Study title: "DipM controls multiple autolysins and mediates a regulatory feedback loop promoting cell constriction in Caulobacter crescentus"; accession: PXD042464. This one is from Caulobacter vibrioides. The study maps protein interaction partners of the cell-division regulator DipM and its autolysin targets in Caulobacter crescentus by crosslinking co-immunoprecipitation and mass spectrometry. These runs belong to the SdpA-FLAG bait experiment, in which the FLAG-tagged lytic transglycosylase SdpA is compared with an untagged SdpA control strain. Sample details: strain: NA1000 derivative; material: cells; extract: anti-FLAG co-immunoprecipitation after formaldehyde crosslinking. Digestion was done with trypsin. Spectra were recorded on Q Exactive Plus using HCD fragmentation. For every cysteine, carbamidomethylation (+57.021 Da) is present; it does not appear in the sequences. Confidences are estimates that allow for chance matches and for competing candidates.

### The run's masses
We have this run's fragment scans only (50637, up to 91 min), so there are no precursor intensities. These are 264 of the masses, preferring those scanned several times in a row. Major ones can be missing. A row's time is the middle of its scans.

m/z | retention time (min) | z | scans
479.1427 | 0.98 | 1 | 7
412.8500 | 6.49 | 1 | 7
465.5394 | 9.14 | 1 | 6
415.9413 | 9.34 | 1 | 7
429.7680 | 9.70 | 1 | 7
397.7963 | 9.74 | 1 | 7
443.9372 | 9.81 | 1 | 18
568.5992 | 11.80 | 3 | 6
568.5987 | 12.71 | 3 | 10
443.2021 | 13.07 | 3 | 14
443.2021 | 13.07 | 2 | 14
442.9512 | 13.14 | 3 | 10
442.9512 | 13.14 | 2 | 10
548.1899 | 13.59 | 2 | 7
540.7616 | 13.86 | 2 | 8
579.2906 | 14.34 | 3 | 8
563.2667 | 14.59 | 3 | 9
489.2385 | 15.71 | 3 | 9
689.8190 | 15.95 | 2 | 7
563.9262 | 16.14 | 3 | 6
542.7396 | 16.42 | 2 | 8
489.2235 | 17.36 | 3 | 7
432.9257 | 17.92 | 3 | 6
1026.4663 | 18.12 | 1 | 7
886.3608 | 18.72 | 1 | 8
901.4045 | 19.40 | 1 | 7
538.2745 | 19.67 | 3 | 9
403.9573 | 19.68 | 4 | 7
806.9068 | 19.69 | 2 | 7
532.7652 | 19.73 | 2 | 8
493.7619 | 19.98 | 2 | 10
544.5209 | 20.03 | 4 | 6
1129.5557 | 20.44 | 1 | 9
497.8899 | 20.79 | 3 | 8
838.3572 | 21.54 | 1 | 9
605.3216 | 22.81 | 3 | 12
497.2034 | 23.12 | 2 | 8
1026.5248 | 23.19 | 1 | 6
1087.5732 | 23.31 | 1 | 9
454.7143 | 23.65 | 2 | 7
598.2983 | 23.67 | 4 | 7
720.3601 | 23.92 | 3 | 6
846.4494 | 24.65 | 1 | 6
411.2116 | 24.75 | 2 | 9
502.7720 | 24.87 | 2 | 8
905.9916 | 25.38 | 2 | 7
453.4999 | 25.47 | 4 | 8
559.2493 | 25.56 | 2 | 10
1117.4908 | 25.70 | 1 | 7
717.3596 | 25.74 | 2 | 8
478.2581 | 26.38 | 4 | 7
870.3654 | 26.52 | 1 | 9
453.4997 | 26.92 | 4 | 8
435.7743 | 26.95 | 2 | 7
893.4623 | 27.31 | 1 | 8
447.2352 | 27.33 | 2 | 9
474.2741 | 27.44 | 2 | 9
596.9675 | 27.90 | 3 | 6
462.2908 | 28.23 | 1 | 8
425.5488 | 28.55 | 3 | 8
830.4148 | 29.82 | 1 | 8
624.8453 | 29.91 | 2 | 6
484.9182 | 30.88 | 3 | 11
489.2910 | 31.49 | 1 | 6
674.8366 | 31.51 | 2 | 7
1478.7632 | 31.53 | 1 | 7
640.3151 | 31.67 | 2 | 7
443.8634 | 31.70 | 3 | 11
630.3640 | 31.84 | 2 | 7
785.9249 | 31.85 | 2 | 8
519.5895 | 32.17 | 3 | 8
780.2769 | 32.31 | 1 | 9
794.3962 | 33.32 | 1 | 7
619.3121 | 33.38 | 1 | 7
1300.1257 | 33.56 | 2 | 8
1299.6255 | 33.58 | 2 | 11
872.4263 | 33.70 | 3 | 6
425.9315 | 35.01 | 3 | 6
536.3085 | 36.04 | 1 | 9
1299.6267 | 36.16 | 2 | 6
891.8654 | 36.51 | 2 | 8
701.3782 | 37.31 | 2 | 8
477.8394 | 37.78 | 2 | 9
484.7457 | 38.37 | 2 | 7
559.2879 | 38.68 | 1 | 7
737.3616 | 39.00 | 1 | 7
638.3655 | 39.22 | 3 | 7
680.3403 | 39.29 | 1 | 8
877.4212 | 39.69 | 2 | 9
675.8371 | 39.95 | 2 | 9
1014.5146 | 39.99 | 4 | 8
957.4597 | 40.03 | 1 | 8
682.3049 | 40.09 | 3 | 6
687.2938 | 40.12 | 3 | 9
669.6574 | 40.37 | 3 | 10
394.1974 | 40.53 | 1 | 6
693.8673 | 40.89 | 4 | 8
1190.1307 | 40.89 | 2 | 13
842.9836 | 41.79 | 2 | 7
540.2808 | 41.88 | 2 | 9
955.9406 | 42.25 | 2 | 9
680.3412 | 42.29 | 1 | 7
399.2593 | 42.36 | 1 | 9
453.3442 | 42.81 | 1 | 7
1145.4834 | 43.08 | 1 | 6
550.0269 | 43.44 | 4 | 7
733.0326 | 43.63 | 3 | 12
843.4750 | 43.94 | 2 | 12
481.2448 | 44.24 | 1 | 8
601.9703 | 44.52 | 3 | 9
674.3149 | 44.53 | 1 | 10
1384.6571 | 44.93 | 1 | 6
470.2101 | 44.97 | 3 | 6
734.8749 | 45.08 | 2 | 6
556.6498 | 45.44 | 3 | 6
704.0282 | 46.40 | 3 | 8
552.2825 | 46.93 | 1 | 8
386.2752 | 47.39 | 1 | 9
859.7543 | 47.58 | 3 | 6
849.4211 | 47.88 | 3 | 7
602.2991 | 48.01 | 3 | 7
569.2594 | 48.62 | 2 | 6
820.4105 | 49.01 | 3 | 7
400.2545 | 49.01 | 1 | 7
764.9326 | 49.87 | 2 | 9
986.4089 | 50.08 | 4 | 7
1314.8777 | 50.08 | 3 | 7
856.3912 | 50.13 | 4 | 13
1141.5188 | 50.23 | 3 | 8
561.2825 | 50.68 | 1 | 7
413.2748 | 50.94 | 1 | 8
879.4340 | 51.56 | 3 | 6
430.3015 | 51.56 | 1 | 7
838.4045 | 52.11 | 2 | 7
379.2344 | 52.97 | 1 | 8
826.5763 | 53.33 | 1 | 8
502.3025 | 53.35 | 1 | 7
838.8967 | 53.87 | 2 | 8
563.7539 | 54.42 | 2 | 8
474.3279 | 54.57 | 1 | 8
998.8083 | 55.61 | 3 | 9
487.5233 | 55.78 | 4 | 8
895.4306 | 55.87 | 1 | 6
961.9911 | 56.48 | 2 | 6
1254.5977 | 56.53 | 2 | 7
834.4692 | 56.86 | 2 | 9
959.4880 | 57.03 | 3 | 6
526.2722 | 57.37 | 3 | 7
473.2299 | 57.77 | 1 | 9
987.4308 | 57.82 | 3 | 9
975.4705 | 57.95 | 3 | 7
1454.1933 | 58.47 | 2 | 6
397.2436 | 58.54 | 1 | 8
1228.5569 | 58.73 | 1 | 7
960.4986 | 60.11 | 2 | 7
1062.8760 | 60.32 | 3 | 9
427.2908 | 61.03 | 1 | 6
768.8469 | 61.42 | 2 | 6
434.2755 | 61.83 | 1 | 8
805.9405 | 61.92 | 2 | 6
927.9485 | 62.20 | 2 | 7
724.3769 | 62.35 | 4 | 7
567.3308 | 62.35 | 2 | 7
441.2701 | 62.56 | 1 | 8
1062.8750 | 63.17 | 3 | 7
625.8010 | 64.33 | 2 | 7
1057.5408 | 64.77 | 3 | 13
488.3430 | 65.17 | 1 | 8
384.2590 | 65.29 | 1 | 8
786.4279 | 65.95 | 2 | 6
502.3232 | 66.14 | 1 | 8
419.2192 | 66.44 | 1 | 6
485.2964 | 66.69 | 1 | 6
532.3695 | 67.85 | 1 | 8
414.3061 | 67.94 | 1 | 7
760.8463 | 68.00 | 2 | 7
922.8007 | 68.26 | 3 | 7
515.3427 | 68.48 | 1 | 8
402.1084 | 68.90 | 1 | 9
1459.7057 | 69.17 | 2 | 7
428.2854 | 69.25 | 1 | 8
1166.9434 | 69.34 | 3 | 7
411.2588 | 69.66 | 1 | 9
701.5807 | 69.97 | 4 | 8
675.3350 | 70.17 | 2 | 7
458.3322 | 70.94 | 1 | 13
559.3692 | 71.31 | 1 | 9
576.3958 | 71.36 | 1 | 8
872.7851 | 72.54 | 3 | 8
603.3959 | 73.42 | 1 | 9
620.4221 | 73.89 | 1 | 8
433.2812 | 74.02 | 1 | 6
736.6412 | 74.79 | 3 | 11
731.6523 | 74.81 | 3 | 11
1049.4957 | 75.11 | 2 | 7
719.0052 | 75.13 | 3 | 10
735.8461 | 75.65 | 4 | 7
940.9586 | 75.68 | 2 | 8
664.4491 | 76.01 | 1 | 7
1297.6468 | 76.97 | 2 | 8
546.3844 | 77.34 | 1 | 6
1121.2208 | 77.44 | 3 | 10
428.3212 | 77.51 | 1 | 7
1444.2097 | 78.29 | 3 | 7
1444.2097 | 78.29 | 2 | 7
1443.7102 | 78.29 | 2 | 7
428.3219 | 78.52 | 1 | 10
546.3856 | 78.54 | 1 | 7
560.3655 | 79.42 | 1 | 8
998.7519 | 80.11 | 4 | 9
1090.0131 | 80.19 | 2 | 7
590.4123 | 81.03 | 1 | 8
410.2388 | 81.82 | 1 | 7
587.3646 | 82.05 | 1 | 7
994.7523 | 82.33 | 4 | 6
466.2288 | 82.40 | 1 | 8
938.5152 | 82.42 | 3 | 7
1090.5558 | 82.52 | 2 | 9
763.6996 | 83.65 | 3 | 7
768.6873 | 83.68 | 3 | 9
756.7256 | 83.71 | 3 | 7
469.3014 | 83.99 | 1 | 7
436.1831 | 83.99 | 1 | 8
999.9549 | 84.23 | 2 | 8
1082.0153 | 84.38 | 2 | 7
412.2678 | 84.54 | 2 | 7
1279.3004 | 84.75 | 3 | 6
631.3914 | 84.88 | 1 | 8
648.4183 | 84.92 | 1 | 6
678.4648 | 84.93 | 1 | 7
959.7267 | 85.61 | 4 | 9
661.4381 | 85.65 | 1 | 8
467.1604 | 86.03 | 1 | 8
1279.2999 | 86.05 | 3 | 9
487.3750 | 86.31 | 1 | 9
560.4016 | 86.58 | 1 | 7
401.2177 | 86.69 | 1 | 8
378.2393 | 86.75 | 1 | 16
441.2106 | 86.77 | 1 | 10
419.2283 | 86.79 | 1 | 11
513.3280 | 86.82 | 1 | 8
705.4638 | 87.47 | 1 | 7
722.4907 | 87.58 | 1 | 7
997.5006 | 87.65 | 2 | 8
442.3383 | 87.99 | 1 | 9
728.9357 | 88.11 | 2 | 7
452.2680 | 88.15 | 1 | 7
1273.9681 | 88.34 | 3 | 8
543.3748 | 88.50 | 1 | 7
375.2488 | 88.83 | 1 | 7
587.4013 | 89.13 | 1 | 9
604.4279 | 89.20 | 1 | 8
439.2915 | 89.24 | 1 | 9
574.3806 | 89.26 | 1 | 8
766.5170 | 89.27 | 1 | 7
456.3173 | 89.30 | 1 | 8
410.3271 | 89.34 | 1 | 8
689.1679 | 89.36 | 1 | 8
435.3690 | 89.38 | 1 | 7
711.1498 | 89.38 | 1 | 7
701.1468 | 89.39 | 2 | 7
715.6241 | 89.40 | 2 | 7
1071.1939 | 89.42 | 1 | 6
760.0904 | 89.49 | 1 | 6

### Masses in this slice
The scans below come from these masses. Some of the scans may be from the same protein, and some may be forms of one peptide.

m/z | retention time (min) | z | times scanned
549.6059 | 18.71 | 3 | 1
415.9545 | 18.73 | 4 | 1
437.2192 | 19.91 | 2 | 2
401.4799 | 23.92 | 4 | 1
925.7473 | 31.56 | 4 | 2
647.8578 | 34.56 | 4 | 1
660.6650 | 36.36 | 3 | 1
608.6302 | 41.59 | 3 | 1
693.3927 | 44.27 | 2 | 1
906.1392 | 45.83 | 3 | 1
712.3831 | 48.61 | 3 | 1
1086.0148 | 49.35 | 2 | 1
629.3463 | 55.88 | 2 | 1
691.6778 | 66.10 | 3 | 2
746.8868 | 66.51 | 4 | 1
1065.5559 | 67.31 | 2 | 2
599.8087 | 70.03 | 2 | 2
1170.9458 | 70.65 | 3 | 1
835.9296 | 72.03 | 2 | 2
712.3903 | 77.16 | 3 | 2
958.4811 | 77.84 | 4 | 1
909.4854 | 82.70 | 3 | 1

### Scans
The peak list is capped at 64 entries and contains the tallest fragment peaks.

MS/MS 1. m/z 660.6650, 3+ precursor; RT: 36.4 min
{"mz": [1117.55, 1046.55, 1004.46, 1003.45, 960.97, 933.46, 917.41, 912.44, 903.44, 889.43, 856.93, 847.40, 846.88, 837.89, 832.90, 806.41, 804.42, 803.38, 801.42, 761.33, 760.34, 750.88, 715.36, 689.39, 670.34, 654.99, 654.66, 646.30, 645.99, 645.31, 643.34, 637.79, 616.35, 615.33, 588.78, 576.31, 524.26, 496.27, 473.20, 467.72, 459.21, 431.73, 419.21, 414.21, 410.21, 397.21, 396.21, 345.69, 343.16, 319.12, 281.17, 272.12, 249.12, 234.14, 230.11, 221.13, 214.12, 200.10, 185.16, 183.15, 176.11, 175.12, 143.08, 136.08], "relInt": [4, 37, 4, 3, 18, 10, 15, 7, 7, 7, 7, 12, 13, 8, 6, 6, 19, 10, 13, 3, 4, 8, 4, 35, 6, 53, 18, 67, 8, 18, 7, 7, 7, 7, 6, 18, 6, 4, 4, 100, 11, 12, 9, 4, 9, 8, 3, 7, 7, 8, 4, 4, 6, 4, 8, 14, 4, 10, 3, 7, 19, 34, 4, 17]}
Ranking:
- RTFREEDLEDLSNSIR 99%
Fragment matches: y1 at 175.12, internal TF-CO at 221.13, internal TF at 249.12, b4++ at 281.17, b5++ at 345.69, b6++ at 410.21, b7-NH3++ at 459.21, b7++ at 467.72, b8++ at 524.26, y5 at 576.31, b9++ at 588.78, b10-NH3++ at 637.79, b10++ at 646.30, prec-H2O+++ at 654.66, prec-NH3+++ at 654.99, y6 at 689.39, b13++ at 803.38, y7 at 804.42, b14-H2O++ at 837.89, b15++ at 903.44, y15++ at 912.44, b7-NH3 at 917.41, y8 at 933.46, y9 at 1046.55

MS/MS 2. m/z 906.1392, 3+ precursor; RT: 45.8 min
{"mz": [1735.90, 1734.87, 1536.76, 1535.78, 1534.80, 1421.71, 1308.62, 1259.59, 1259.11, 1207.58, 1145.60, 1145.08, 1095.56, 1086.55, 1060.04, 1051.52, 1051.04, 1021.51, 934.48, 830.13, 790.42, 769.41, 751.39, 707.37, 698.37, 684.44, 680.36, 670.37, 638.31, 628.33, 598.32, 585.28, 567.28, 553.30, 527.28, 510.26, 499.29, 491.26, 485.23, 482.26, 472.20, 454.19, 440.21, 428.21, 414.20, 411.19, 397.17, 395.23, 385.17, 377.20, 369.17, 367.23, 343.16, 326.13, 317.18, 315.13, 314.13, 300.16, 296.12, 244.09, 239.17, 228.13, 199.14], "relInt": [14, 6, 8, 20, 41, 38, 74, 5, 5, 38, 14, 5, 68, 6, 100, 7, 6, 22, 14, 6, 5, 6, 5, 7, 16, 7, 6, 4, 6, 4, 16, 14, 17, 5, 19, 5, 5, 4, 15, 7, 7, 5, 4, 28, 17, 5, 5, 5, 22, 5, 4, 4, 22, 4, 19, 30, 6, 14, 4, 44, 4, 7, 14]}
Ranking:
- LADQVAPSEASILITGESGSGKEVMAR 90%
Fragment matches: internal QV at 228.13, internal DQ at 244.09, internal PSE-H2O at 296.12, b3 at 300.16, internal PSE at 314.13, internal ADQ at 315.13, internal DQV at 343.16, y3 at 377.20, internal APSE at 385.17, internal ADQV at 414.20, b4 at 428.21, internal PSEAS at 472.20, a5 at 499.29, b5-NH3 at 510.26, b5 at 527.28, internal PSEASI at 585.28, b6 at 598.32, y7 at 790.42, y9 at 934.48, y10 at 1021.51, y21-H2O++ at 1051.04, y21++ at 1060.04, y22-H2O++ at 1086.55, y22++ at 1095.56, y23++ at 1145.08, y12 at 1207.58, y13 at 1308.62, y14 at 1421.71, y15 at 1534.80

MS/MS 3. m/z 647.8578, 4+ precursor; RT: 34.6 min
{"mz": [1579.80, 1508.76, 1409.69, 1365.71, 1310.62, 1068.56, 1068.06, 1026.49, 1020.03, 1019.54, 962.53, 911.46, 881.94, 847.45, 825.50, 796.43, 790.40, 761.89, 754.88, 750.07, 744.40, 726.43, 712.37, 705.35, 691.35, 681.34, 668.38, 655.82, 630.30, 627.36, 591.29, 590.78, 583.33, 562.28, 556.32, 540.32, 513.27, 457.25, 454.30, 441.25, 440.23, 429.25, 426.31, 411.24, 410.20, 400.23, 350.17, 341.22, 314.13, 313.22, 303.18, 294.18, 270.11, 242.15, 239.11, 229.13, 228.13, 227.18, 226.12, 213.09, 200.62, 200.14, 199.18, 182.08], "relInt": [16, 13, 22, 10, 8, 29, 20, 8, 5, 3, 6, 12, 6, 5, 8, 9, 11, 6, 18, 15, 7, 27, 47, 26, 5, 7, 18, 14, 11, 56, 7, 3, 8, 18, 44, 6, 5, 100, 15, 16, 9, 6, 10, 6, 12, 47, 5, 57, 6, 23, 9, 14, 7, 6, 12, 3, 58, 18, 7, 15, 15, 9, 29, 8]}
Ranking:
- GGIIIPDTAKEKPQEGEVVAVGPGAR 90%
Fragment matches: internal II-CO at 199.18, a3 at 200.14, y4++ at 200.62, internal PD at 213.09, internal PQ at 226.12, internal II at 227.18, b3 at 228.13, y3 at 303.18, a4 at 313.22, internal PDT at 314.13, b4 at 341.22, y4 at 400.23, a5 at 426.31, y5-NH3 at 440.23, b5 at 454.30, y5 at 457.25, internal PDTAK at 513.27, y6 at 556.32, y7 at 627.36, y21+++ at 712.37, y8 at 726.43, y22+++ at 750.07, y9 at 825.50, y20++ at 1019.54, y21++ at 1068.06, y21++ isotope at 1068.56, y14 at 1365.71

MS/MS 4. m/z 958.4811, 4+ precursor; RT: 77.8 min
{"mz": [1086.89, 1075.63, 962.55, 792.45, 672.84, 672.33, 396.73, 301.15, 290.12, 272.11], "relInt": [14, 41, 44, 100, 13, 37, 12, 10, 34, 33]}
Ranking:
- AMSVNAPIMFFASDRELAEDAFAGDVIGIPNHGVLR 60%
Fragment matches: b3-H2O at 272.11, b3 at 290.12, internal SVN at 301.15, y7++ at 396.73, y7 at 792.45, y9 at 962.55, y10 at 1075.63

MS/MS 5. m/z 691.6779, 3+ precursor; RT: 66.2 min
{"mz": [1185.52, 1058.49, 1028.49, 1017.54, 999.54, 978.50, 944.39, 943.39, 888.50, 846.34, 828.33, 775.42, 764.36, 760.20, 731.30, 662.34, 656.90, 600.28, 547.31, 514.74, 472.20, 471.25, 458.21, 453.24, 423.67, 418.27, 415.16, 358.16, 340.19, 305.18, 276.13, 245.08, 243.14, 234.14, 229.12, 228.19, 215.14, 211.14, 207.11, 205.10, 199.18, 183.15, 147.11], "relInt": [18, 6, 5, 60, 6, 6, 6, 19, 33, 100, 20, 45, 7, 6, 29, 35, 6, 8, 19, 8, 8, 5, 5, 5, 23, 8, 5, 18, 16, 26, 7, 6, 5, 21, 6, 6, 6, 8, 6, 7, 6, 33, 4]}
Ranking:
- MDREAQDPIELLDEIASK 99%
Fragment matches: y1 at 147.11, internal PI-CO at 183.15, internal PI at 211.14, internal IE-CO at 215.14, internal LD at 229.12, y2 at 234.14, internal IE at 243.14, internal DE at 245.08, y3 at 305.18, internal PIE at 340.19, internal LDE at 358.16, b7-NH3++ at 415.16, y4 at 418.27, b7++ at 423.67, internal ELLD at 471.25, b8++ at 472.20, y5 at 547.31, y6 at 662.34, y7 at 775.42, b7-H2O at 828.33, b7 at 846.34, y8 at 888.50, b8 at 943.39, y9-H2O at 999.54, y9 at 1017.54, b10 at 1185.52

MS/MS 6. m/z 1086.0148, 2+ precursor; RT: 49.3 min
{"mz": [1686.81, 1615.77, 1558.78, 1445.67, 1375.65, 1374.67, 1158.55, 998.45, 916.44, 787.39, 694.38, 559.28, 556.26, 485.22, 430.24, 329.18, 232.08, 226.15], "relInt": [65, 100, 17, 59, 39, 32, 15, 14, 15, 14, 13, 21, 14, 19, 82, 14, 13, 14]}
Ranking:
- ACGPVAGLASEELEEVEPTGR 99%
Fragment matches: b2 at 232.08, y4 at 430.24, b5 at 485.22, b6 at 556.26, y5 at 559.28, y7 at 787.39, y8 at 916.44, y10 at 1158.55, y13 at 1445.67, y14 at 1558.78, y15 at 1615.77, y16 at 1686.81

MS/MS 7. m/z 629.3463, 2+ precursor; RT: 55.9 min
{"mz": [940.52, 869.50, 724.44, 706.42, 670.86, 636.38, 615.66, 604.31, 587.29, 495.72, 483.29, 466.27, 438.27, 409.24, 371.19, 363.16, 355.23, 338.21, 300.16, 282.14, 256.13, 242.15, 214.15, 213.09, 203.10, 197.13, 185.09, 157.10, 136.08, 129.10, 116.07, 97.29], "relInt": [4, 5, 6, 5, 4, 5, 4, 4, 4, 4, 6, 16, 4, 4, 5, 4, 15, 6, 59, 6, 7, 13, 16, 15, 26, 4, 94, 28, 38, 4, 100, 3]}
Ranking:
- QLLAGIGAYAPSP 99%
Fragment matches: y1 at 116.07, immonium Y at 136.08, y2-H2O at 185.09, y2 at 203.10, a2 at 214.15, b2 at 242.15, internal APS at 256.13, y3-H2O at 282.14, y3 at 300.16, b3-NH3 at 338.21, b3 at 355.23, internal GAYA at 363.16, y4 at 371.19, b4-NH3 at 409.24, b5-NH3 at 466.27, b5 at 483.29, y6-H2O at 587.29, b7-NH3 at 636.38, b8-H2O at 706.42, b8 at 724.44, b9-H2O at 869.50, b10-H2O at 940.52

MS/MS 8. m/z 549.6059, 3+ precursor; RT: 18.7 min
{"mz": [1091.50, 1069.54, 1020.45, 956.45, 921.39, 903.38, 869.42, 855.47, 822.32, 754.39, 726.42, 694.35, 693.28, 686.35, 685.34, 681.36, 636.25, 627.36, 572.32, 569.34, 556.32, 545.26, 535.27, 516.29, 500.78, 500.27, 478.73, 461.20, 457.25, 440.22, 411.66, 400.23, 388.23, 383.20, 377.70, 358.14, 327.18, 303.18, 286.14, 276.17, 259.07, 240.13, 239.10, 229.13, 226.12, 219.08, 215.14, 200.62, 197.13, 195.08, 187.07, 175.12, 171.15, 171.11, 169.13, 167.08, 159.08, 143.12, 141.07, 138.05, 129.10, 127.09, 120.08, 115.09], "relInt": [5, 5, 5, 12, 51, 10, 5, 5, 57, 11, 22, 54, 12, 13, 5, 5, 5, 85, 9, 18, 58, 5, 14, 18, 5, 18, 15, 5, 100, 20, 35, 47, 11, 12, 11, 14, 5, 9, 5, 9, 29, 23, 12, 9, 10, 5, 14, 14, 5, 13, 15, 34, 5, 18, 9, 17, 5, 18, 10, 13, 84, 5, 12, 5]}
Against scan 3, this peptide measures about 941.61 Da lighter. The peaks in common include scan 3's y3, y4, y4++, y5, y6, y7 and y8.
Ranking:
- EKPQEGEVVAVGPGAR + an aluminium ion in place of three protons (+23.958 Da) (site open) 90%
Fragment matches: internal VA-CO at 143.12, internal EG-CO at 159.08, internal VA at 171.11, y1 at 175.12, internal EG at 187.07, y4++ at 200.62, internal PQ at 226.12, y5++ at 229.13, internal GEV at 286.14, y3 at 303.18, y4-NH3 at 383.20, y4 at 400.23, b7++ at 411.66, y5-NH3 at 440.22, y5 at 457.25, b8++ at 461.20, y6 at 556.32, y7 at 627.36, b5 at 636.25, b6 at 693.28, y8 at 726.42, b7 at 822.32, b8-H2O at 903.38, b8 at 921.39, b9 at 1020.45, b10 at 1091.50

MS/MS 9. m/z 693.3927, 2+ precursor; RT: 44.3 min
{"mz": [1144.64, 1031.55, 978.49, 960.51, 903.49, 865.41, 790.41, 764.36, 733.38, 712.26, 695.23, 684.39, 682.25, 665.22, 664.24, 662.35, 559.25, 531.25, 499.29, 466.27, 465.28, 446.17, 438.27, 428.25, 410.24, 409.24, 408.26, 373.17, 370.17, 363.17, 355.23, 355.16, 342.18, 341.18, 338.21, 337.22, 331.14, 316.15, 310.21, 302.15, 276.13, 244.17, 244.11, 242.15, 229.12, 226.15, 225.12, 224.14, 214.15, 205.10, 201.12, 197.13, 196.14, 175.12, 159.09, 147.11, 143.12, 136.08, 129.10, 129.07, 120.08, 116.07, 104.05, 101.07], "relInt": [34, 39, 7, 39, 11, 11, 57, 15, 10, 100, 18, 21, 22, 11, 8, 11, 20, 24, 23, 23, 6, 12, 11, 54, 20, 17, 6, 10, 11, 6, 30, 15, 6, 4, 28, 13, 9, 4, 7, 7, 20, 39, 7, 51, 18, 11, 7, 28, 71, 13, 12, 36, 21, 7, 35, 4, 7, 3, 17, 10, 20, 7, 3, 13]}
Compared with scan 7, the neutral mass is about 128.09 Da heavier. Recurring here: that scan's b2 and b3. Shifted by that mass: scan 7's y1 to 244.17 (y2 here), y3 to 428.25 (y4 here), y4 to 499.29 (y5 here).
Ranking:
- QLLAGIGAYAPSPK 99%
Fragment matches: a1 at 101.07, internal AG at 129.07, y1-H2O at 129.10, immonium Y at 136.08, y1 at 147.11, a2 at 214.15, b2-H2O at 224.14, b2-NH3 at 225.12, y2-H2O at 226.15, b2 at 242.15, y2 at 244.17, b3-H2O at 337.22, b3-NH3 at 338.21, b3 at 355.23, internal GAYA at 363.17, b4-H2O at 408.26, b4-NH3 at 409.24, y4-H2O at 410.24, y4 at 428.25, b5-H2O at 465.28, b5-NH3 at 466.27, y5 at 499.29, y6 at 662.35, prec-H2O++ at 684.39, y7 at 733.38, y8 at 790.41, y9 at 903.49, y10 at 960.51, y11 at 1031.55, y12 at 1144.64
Probable second peptide in the scan: FGAMLTPDDYVR/2 at m/z 692.83, with y1 at 175.12, b2 at 205.10, b3 at 276.13, y6 at 764.36, y7 at 865.41, y8 at 978.49

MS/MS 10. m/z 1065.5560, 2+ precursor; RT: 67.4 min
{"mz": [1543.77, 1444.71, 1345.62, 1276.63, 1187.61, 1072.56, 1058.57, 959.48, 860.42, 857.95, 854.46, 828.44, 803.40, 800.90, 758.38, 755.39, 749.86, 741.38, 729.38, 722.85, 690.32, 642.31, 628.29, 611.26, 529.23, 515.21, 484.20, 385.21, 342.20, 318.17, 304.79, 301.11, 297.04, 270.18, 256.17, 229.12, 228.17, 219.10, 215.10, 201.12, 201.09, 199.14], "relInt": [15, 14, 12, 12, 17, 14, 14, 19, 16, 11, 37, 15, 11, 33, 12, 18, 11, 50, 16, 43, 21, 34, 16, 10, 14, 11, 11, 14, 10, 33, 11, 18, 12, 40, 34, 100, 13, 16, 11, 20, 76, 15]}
Ranking:
- VDGQDLLIMKESDVLGVVEA 90%
Fragment matches: y2-H2O at 201.09, b2 at 215.10, y2 at 219.10, internal GVV at 256.17, internal VLG at 270.18, internal DGQ at 301.11, y3 at 318.17, internal DLL at 342.20, internal DVLG at 385.21, b5 at 515.21, b6-NH3 at 611.26, b6 at 628.29, b13++ at 722.85, b7 at 741.38, b8 at 854.46, b13 at 1444.71, b14 at 1543.77

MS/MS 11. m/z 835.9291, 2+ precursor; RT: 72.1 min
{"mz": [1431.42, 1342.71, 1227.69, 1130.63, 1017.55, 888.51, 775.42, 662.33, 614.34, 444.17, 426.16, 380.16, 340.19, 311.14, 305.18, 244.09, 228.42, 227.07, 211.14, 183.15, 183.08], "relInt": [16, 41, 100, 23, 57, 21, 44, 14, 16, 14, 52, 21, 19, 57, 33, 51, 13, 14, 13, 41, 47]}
Relative to scan 5, the neutral mass is about 402.17 Da lighter. Recurring here: scan 5's y3, y6, y7, y8 and y9. Shifted by that mass: scan 5's b7 to 444.17 (b4 here).
Ranking:
- EAQDPIELLDEIASK 99%
Fragment matches: b2-H2O at 183.08, internal PI-CO at 183.15, internal PI at 211.14, internal QD at 244.09, y3 at 305.18, b3-H2O at 311.14, internal PIE at 340.19, b4-H2O at 426.16, b4 at 444.17, y11++ at 614.34, y6 at 662.33, y7 at 775.42, y8 at 888.51, y9 at 1017.55, y10 at 1130.63, y11 at 1227.69, y12 at 1342.71

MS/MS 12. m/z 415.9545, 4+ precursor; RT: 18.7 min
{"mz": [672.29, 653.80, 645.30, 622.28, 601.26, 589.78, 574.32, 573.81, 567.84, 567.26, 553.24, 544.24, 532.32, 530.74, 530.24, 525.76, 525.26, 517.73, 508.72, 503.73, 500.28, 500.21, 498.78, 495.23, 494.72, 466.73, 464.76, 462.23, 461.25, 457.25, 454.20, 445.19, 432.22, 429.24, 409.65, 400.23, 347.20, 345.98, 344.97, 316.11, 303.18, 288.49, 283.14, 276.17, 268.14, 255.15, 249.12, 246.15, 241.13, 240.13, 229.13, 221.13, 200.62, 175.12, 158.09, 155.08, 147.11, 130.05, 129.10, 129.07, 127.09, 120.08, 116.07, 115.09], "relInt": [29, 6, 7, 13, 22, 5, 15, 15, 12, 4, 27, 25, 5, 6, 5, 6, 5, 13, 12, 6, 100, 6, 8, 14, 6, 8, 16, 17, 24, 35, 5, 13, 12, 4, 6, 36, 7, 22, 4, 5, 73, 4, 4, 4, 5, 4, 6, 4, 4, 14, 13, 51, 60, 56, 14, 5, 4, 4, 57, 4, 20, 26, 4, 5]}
Compared with scan 8, the neutral mass is about 13.99 Da heavier. Shared peaks include scan 8's y1, y3, y4, y4++, y5 and y5++.
Ranking:
- EKPQEGEVVAVGPGAR, carrying a calcium ion in place of two protons (+37.947 Da) at an undetermined site 90%
Fragment matches: internal GP-CO at 127.09, internal GA at 129.07, internal GP at 155.08, y1-NH3 at 158.09, y1 at 175.12, y4++ at 200.62, y5++ at 229.13, b2-H2O at 240.13, y2 at 246.15, internal GPGA at 283.14, y3 at 303.18, y4 at 400.23, b7-H2O++ at 409.65, y5 at 457.25, b9-H2O++ at 508.72, b9++ at 517.73, y11++ at 525.26, y11++ isotope at 525.76, b10-H2O++ at 544.24, b10++ at 553.24, y12++ at 589.78, b12-H2O++ at 622.28, y13++ at 653.80

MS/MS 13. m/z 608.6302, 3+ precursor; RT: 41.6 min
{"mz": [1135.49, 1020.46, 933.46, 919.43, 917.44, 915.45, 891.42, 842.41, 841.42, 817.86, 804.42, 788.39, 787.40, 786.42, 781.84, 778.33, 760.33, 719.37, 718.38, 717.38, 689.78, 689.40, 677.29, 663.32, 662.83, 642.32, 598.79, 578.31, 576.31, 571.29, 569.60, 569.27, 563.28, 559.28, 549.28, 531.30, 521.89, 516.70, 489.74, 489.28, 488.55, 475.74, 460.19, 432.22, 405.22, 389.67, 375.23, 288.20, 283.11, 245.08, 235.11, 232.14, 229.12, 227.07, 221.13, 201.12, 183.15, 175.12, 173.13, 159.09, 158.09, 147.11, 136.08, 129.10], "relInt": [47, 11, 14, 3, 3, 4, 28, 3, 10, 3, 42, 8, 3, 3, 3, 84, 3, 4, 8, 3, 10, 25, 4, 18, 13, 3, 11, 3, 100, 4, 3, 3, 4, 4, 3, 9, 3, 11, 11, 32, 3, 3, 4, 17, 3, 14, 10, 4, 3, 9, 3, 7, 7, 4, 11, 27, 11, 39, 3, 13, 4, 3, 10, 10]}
Relative to scan 1, this peptide measures about 156.10 Da lighter. Recurring here: that scan's y1, y5, y6, y7 and y8. Moved by the same mass, divided by the ion's charge: that scan's b7++ to 389.67 (b6++ here).
Ranking:
- TFREEDLEDLSNSIR 99%
Fragment matches: y1-NH3 at 158.09, internal LS-CO at 173.13, y1 at 175.12, internal LS at 201.12, a2 at 221.13, internal ED-H2O at 227.07, internal DL at 229.12, internal ED at 245.08, y2 at 288.20, y3 at 375.23, b6++ at 389.67, b3 at 405.22, y4 at 489.28, y5-NH3 at 559.28, y5 at 576.31, y6 at 689.40, b6-H2O at 760.33, b6 at 778.33, y7-H2O at 786.42, y7 at 804.42, b7 at 891.42, y8-H2O at 915.45, y8 at 933.46, b8 at 1020.46, b9 at 1135.49

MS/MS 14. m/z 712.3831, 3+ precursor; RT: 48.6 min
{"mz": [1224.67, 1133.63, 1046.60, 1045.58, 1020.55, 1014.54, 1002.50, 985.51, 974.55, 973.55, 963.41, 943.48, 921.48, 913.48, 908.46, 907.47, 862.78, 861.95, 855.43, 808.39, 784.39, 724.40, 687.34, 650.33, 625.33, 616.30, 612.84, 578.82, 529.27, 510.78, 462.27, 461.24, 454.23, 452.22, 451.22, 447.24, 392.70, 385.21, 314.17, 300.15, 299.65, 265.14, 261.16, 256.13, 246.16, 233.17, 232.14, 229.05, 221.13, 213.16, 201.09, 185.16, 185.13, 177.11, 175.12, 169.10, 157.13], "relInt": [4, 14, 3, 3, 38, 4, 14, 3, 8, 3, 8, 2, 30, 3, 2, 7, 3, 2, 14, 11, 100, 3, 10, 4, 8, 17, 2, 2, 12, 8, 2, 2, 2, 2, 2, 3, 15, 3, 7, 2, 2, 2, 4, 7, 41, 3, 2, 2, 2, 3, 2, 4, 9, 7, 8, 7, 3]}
Ranking:
- LAEAGHASALVLFAPASPADAR 99%
Fragment matches: a2 at 157.13, internal AP at 169.10, y1 at 175.12, b2 at 185.13, internal LV-CO at 185.16, internal AE at 201.09, internal LV at 213.16, internal LF-CO at 233.17, y2 at 246.16, internal PAS at 256.13, internal LF at 261.16, y5++ at 265.14, y6-H2O++ at 299.65, b3 at 314.17, b4 at 385.21, y8++ at 392.70, b10++ at 461.24, b11++ at 510.78, y5 at 529.27, y6 at 616.30, b7 at 650.33, y7 at 687.34, y8 at 784.39, b9 at 808.39, y9 at 855.43, b10 at 921.48, y10 at 1002.50, b11 at 1020.55, b12 at 1133.63

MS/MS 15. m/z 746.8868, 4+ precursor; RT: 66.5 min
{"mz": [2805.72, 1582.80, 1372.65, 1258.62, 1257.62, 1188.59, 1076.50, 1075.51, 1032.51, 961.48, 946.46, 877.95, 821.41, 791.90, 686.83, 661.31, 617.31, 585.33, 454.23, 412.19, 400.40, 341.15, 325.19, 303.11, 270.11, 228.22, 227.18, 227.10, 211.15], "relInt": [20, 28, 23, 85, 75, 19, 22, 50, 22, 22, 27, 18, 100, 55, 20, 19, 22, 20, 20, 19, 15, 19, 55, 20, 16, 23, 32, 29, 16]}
Ranking:
- AKAPFISVNCAAIPENLLESELFGHEK 60%
Fragment matches: internal CAA at 303.11, internal PEN at 341.15, internal IPEN at 454.23, y5 at 617.31, y14++ at 821.41, y15++ at 877.95, y8 at 946.46, y9 at 1075.51, y10 at 1188.59

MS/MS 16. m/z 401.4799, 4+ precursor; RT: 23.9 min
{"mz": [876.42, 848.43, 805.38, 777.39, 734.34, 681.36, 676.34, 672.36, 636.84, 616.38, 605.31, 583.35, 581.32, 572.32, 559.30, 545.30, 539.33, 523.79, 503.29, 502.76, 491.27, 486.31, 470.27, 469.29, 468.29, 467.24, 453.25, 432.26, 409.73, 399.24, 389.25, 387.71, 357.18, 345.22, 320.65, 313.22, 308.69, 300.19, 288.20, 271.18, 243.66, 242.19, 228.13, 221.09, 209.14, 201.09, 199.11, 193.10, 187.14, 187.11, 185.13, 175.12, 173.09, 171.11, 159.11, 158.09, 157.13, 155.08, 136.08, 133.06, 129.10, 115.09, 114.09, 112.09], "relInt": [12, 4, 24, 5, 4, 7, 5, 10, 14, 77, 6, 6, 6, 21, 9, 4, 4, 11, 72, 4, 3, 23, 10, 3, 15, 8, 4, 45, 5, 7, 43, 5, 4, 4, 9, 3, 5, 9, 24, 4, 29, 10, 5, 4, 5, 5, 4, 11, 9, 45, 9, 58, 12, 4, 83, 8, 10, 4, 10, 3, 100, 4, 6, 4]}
Ranking:
- LKAEGYRVEAPTIR 99%
Fragment matches: immonium R-NH3 at 112.09, immonium Y at 136.08, y1-NH3 at 158.09, y1 at 175.12, b2 at 242.19, y4++ at 243.66, y2-NH3 at 271.18, y2 at 288.20, b3 at 313.22, y3 at 389.25, b7++ at 409.73, y4-H2O at 468.29, y4 at 486.31, b9++ at 523.79, y5-H2O at 539.33, b10++ at 559.30, y10-H2O++ at 572.32, y10++ at 581.32, y11-H2O++ at 636.84, y12-H2O++ at 672.36, y12++ at 681.36
Probable second peptide in the scan: SVIAGLSR/2 at m/z 401.74, with b2 at 187.11, b3 at 300.19, y4 at 432.26, y5 at 503.29, y6 at 616.38

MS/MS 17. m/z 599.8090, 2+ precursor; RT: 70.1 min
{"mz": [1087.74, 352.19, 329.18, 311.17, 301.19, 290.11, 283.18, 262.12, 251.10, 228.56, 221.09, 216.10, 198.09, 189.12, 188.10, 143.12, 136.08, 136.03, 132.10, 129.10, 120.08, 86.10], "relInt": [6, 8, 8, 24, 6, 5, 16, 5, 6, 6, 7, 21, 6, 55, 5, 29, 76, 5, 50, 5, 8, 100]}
Ranking:
- GGTLLNFGSYGL 90%
Fragment matches: immonium L/I at 86.10, immonium F at 120.08, y1 at 132.10, immonium Y at 136.08, a3 at 188.10, y2 at 189.12, b3-H2O at 198.09, b3 at 216.10, internal YG at 221.09, internal SY at 251.10, internal NF at 262.12, a4 at 301.19, b4-H2O at 311.17, b4 at 329.18, y3 at 352.19

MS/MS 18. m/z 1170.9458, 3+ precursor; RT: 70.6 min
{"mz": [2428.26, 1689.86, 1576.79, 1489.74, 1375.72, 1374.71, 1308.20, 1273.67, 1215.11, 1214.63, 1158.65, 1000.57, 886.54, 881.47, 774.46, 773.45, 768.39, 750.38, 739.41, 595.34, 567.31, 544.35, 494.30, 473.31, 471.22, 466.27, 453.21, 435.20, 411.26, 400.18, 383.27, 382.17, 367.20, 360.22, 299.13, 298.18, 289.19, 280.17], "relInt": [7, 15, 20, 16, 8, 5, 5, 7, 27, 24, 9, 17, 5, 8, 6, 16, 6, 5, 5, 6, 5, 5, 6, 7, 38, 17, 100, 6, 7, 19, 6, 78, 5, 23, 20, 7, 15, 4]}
Ranking: none found

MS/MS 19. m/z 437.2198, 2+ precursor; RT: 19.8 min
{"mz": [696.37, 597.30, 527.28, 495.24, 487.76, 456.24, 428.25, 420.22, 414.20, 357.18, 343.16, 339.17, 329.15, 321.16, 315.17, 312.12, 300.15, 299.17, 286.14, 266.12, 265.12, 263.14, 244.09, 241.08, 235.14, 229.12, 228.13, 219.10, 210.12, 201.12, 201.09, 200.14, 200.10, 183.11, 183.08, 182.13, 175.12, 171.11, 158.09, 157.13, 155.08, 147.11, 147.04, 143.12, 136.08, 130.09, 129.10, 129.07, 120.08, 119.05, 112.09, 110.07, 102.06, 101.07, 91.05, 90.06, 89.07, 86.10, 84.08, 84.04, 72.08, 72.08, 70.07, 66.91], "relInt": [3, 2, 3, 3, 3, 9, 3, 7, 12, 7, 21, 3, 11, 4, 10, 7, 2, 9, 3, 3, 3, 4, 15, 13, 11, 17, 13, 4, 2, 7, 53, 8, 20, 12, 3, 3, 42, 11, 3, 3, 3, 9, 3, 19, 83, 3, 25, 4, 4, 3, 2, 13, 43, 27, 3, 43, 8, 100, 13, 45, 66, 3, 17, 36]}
Ranking:
- IDAGVAQEA 99%
Fragment matches: immonium V at 72.08, immonium E-H2O at 84.04, immonium L/I at 86.10, y1 at 90.06, immonium Q at 101.07, immonium E at 102.06, y2-H2O at 201.09, a2 at 201.12, y2 at 219.10, internal AGV at 228.13, b2 at 229.12, internal DAG at 244.09, internal VAQ at 299.17, b3 at 300.15, y3-H2O at 329.15, b4-H2O at 339.17, internal DAGV at 343.16, b4 at 357.18, a5 at 428.25, b5 at 456.24, b6 at 527.28

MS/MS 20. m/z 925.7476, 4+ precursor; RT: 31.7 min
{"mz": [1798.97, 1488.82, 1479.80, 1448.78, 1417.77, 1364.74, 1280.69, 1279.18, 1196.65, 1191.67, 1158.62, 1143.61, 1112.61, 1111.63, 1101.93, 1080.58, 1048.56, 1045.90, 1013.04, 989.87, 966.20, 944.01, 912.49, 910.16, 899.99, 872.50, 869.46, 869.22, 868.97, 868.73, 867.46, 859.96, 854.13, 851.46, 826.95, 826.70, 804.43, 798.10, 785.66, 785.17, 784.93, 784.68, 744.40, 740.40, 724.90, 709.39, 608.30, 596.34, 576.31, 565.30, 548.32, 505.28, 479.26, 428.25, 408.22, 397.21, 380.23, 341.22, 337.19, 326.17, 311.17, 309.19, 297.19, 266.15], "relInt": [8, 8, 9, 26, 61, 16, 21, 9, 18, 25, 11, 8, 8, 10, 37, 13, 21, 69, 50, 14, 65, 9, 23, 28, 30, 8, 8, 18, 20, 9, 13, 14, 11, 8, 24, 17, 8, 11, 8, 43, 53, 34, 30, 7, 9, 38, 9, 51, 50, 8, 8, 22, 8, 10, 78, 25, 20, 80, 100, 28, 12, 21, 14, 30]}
Ranking:
- VEPAPAPAAPAPAPAPAKAPEPAAAAPEPVKAAEPASPPK 99%
Fragment matches: internal PAP at 266.15, internal PAK at 297.19, internal APAA at 311.17, b3 at 326.17, internal PAPA at 337.19, y3 at 341.22, b4 at 397.21, internal PAPAA at 408.22, y4 at 428.25, internal PAAAAP at 479.26, internal PAPAPA at 505.28, b6 at 565.30, y6 at 596.34, y14++ at 709.39, y25+++ at 798.10, b9 at 804.43, y18++ at 851.46, y27+++ at 854.13, y9 at 867.46, y38++++ at 868.73, y38++++ isotope at 868.97, y38++++ 2nd isotope at 869.22, y38++++ 3rd isotope at 869.46, y19++ at 899.99, y29+++ at 910.16, y31+++ at 966.20, y32+++ at 989.87, y21++ at 1013.04, y34+++ at 1045.90, y22++ at 1048.56, y36+++ at 1101.93, y23++ at 1112.61, y12 at 1191.67, y25++ at 1196.65, y27++ at 1280.69, y29++ at 1364.74, y14 at 1417.77, y31++ at 1448.78, b33-NH3++ at 1479.80, y15 at 1488.82, y19 at 1798.97

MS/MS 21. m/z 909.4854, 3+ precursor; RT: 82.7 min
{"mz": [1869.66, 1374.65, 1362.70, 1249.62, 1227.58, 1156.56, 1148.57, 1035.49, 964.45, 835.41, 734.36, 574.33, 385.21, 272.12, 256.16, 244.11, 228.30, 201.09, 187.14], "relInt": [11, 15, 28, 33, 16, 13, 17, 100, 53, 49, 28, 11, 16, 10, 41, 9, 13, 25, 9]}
Ranking:
- LAAEPADAALKDVVLTIAETCAQISR 90%
Fragment matches: internal AE at 201.09, b3 at 256.16, internal AAE at 272.12, b4 at 385.21, y5 at 574.33, y6 at 734.36, y7 at 835.41, y8 at 964.45, y9 at 1035.49, y10 at 1148.57, y11 at 1249.62, y12 at 1362.70

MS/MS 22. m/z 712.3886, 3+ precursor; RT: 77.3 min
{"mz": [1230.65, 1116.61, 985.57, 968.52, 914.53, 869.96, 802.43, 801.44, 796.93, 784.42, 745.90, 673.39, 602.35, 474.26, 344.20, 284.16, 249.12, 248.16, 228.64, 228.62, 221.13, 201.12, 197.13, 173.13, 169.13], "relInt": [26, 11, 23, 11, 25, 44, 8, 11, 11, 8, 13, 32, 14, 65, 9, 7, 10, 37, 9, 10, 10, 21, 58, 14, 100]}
Ranking:
- LSPVFTFLNMALQAKPETK 99%
Fragment matches: internal PV-CO at 169.13, a2 at 173.13, internal PV at 197.13, b2 at 201.12, internal FT-CO at 221.13, y2 at 248.16, internal FT at 249.12, internal SPV at 284.16, internal PVF at 344.20, y4 at 474.26, y5 at 602.35, y6 at 673.39, y13++ at 745.90, y7-NH3 at 784.42, y7 at 801.44, y15++ at 869.96, y8 at 914.53, y9 at 985.57, y10 at 1116.61, y11 at 1230.65

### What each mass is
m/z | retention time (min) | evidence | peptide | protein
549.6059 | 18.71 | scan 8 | EKPQEGEVVAVGPGAR, carrying an aluminium ion in place of three protons (+23.958 Da) at an undetermined site | groES
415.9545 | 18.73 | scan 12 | EKPQEGEVVAVGPGAR with a calcium ion in place of two protons (+37.947 Da); the site is not settled | groES
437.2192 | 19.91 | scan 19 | IDAGVAQEA | rplP
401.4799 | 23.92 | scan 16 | LKAEGYRVEAPTIR | fzeB
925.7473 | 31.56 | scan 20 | VEPAPAPAAPAPAPAPAKAPEPAAAAPEPVKAAEPASPPK | fzeB
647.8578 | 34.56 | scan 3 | GGIIIPDTAKEKPQEGEVVAVGPGAR | groES
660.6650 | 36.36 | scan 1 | RTFREEDLEDLSNSIR | parB
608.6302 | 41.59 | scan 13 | TFREEDLEDLSNSIR | parB
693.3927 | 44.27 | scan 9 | QLLAGIGAYAPSPK | prfC
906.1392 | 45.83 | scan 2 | LADQVAPSEASILITGESGSGKEVMAR | flbD
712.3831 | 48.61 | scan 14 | LAEAGHASALVLFAPASPADAR | fzeB
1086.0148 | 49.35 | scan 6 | ACGPVAGLASEELEEVEPTGR | fbp
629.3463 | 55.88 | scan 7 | QLLAGIGAYAPSP | prfC
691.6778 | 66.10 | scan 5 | MDREAQDPIELLDEIASK | prfC
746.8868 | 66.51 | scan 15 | AKAPFISVNCAAIPENLLESELFGHEK (uncertain) | flbD, if the peptide is right
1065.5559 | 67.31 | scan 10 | VDGQDLLIMKESDVLGVVEA | groES
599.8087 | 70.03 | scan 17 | GGTLLNFGSYGL | rplP
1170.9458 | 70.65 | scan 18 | unknown | -
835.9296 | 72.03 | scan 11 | EAQDPIELLDEIASK | prfC
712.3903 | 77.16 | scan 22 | LSPVFTFLNMALQAKPETK | fzeB
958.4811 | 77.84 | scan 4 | AMSVNAPIMFFASDRELAEDAFAGDVIGIPNHGVLR (uncertain) | prfC, if the peptide is right
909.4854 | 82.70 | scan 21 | LAAEPADAALKDVVLTIAETCAQISR | fbp

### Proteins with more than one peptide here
- Scans 1 and 13: 2 peptides of Chromosome-partitioning protein ParB (parB, B8GW30). These scans cover residues 61-76 of its 304 residues.
- Scans 3, 8, 10 and 12: 3 peptides of Co-chaperonin GroES (groES, B8H164). These scans cover residues 23-48 and 77-96 of its 96 residues.
- Scans 5, 7, 9 and 11: 4 peptides of Peptide chain release factor 3 (prfC, A0A0H3C769). These scans cover residues 143-160 and 268-281 of its 534 residues. Scan 4 may belong here too.
- Scans 6 and 21: 2 peptides of Fructose-1,6-bisphosphatase class 1 (fbp, Q9A8G9). These scans cover residues 22-47 and 88-108 of its 336 residues.
- Scans 14, 16, 20 and 22: 4 peptides of Esterase lipase family protein FzeB (fzeB, A0A0H3CDE1). These scans cover residues 25-38, 93-114, 119-137 and 265-304 of its 438 residues.
- Scans 17 and 19: 2 peptides of Large ribosomal subunit protein uL16 (rplP, B8H4E1). These scans cover residues 23-34 and 135-143 of its 143 residues.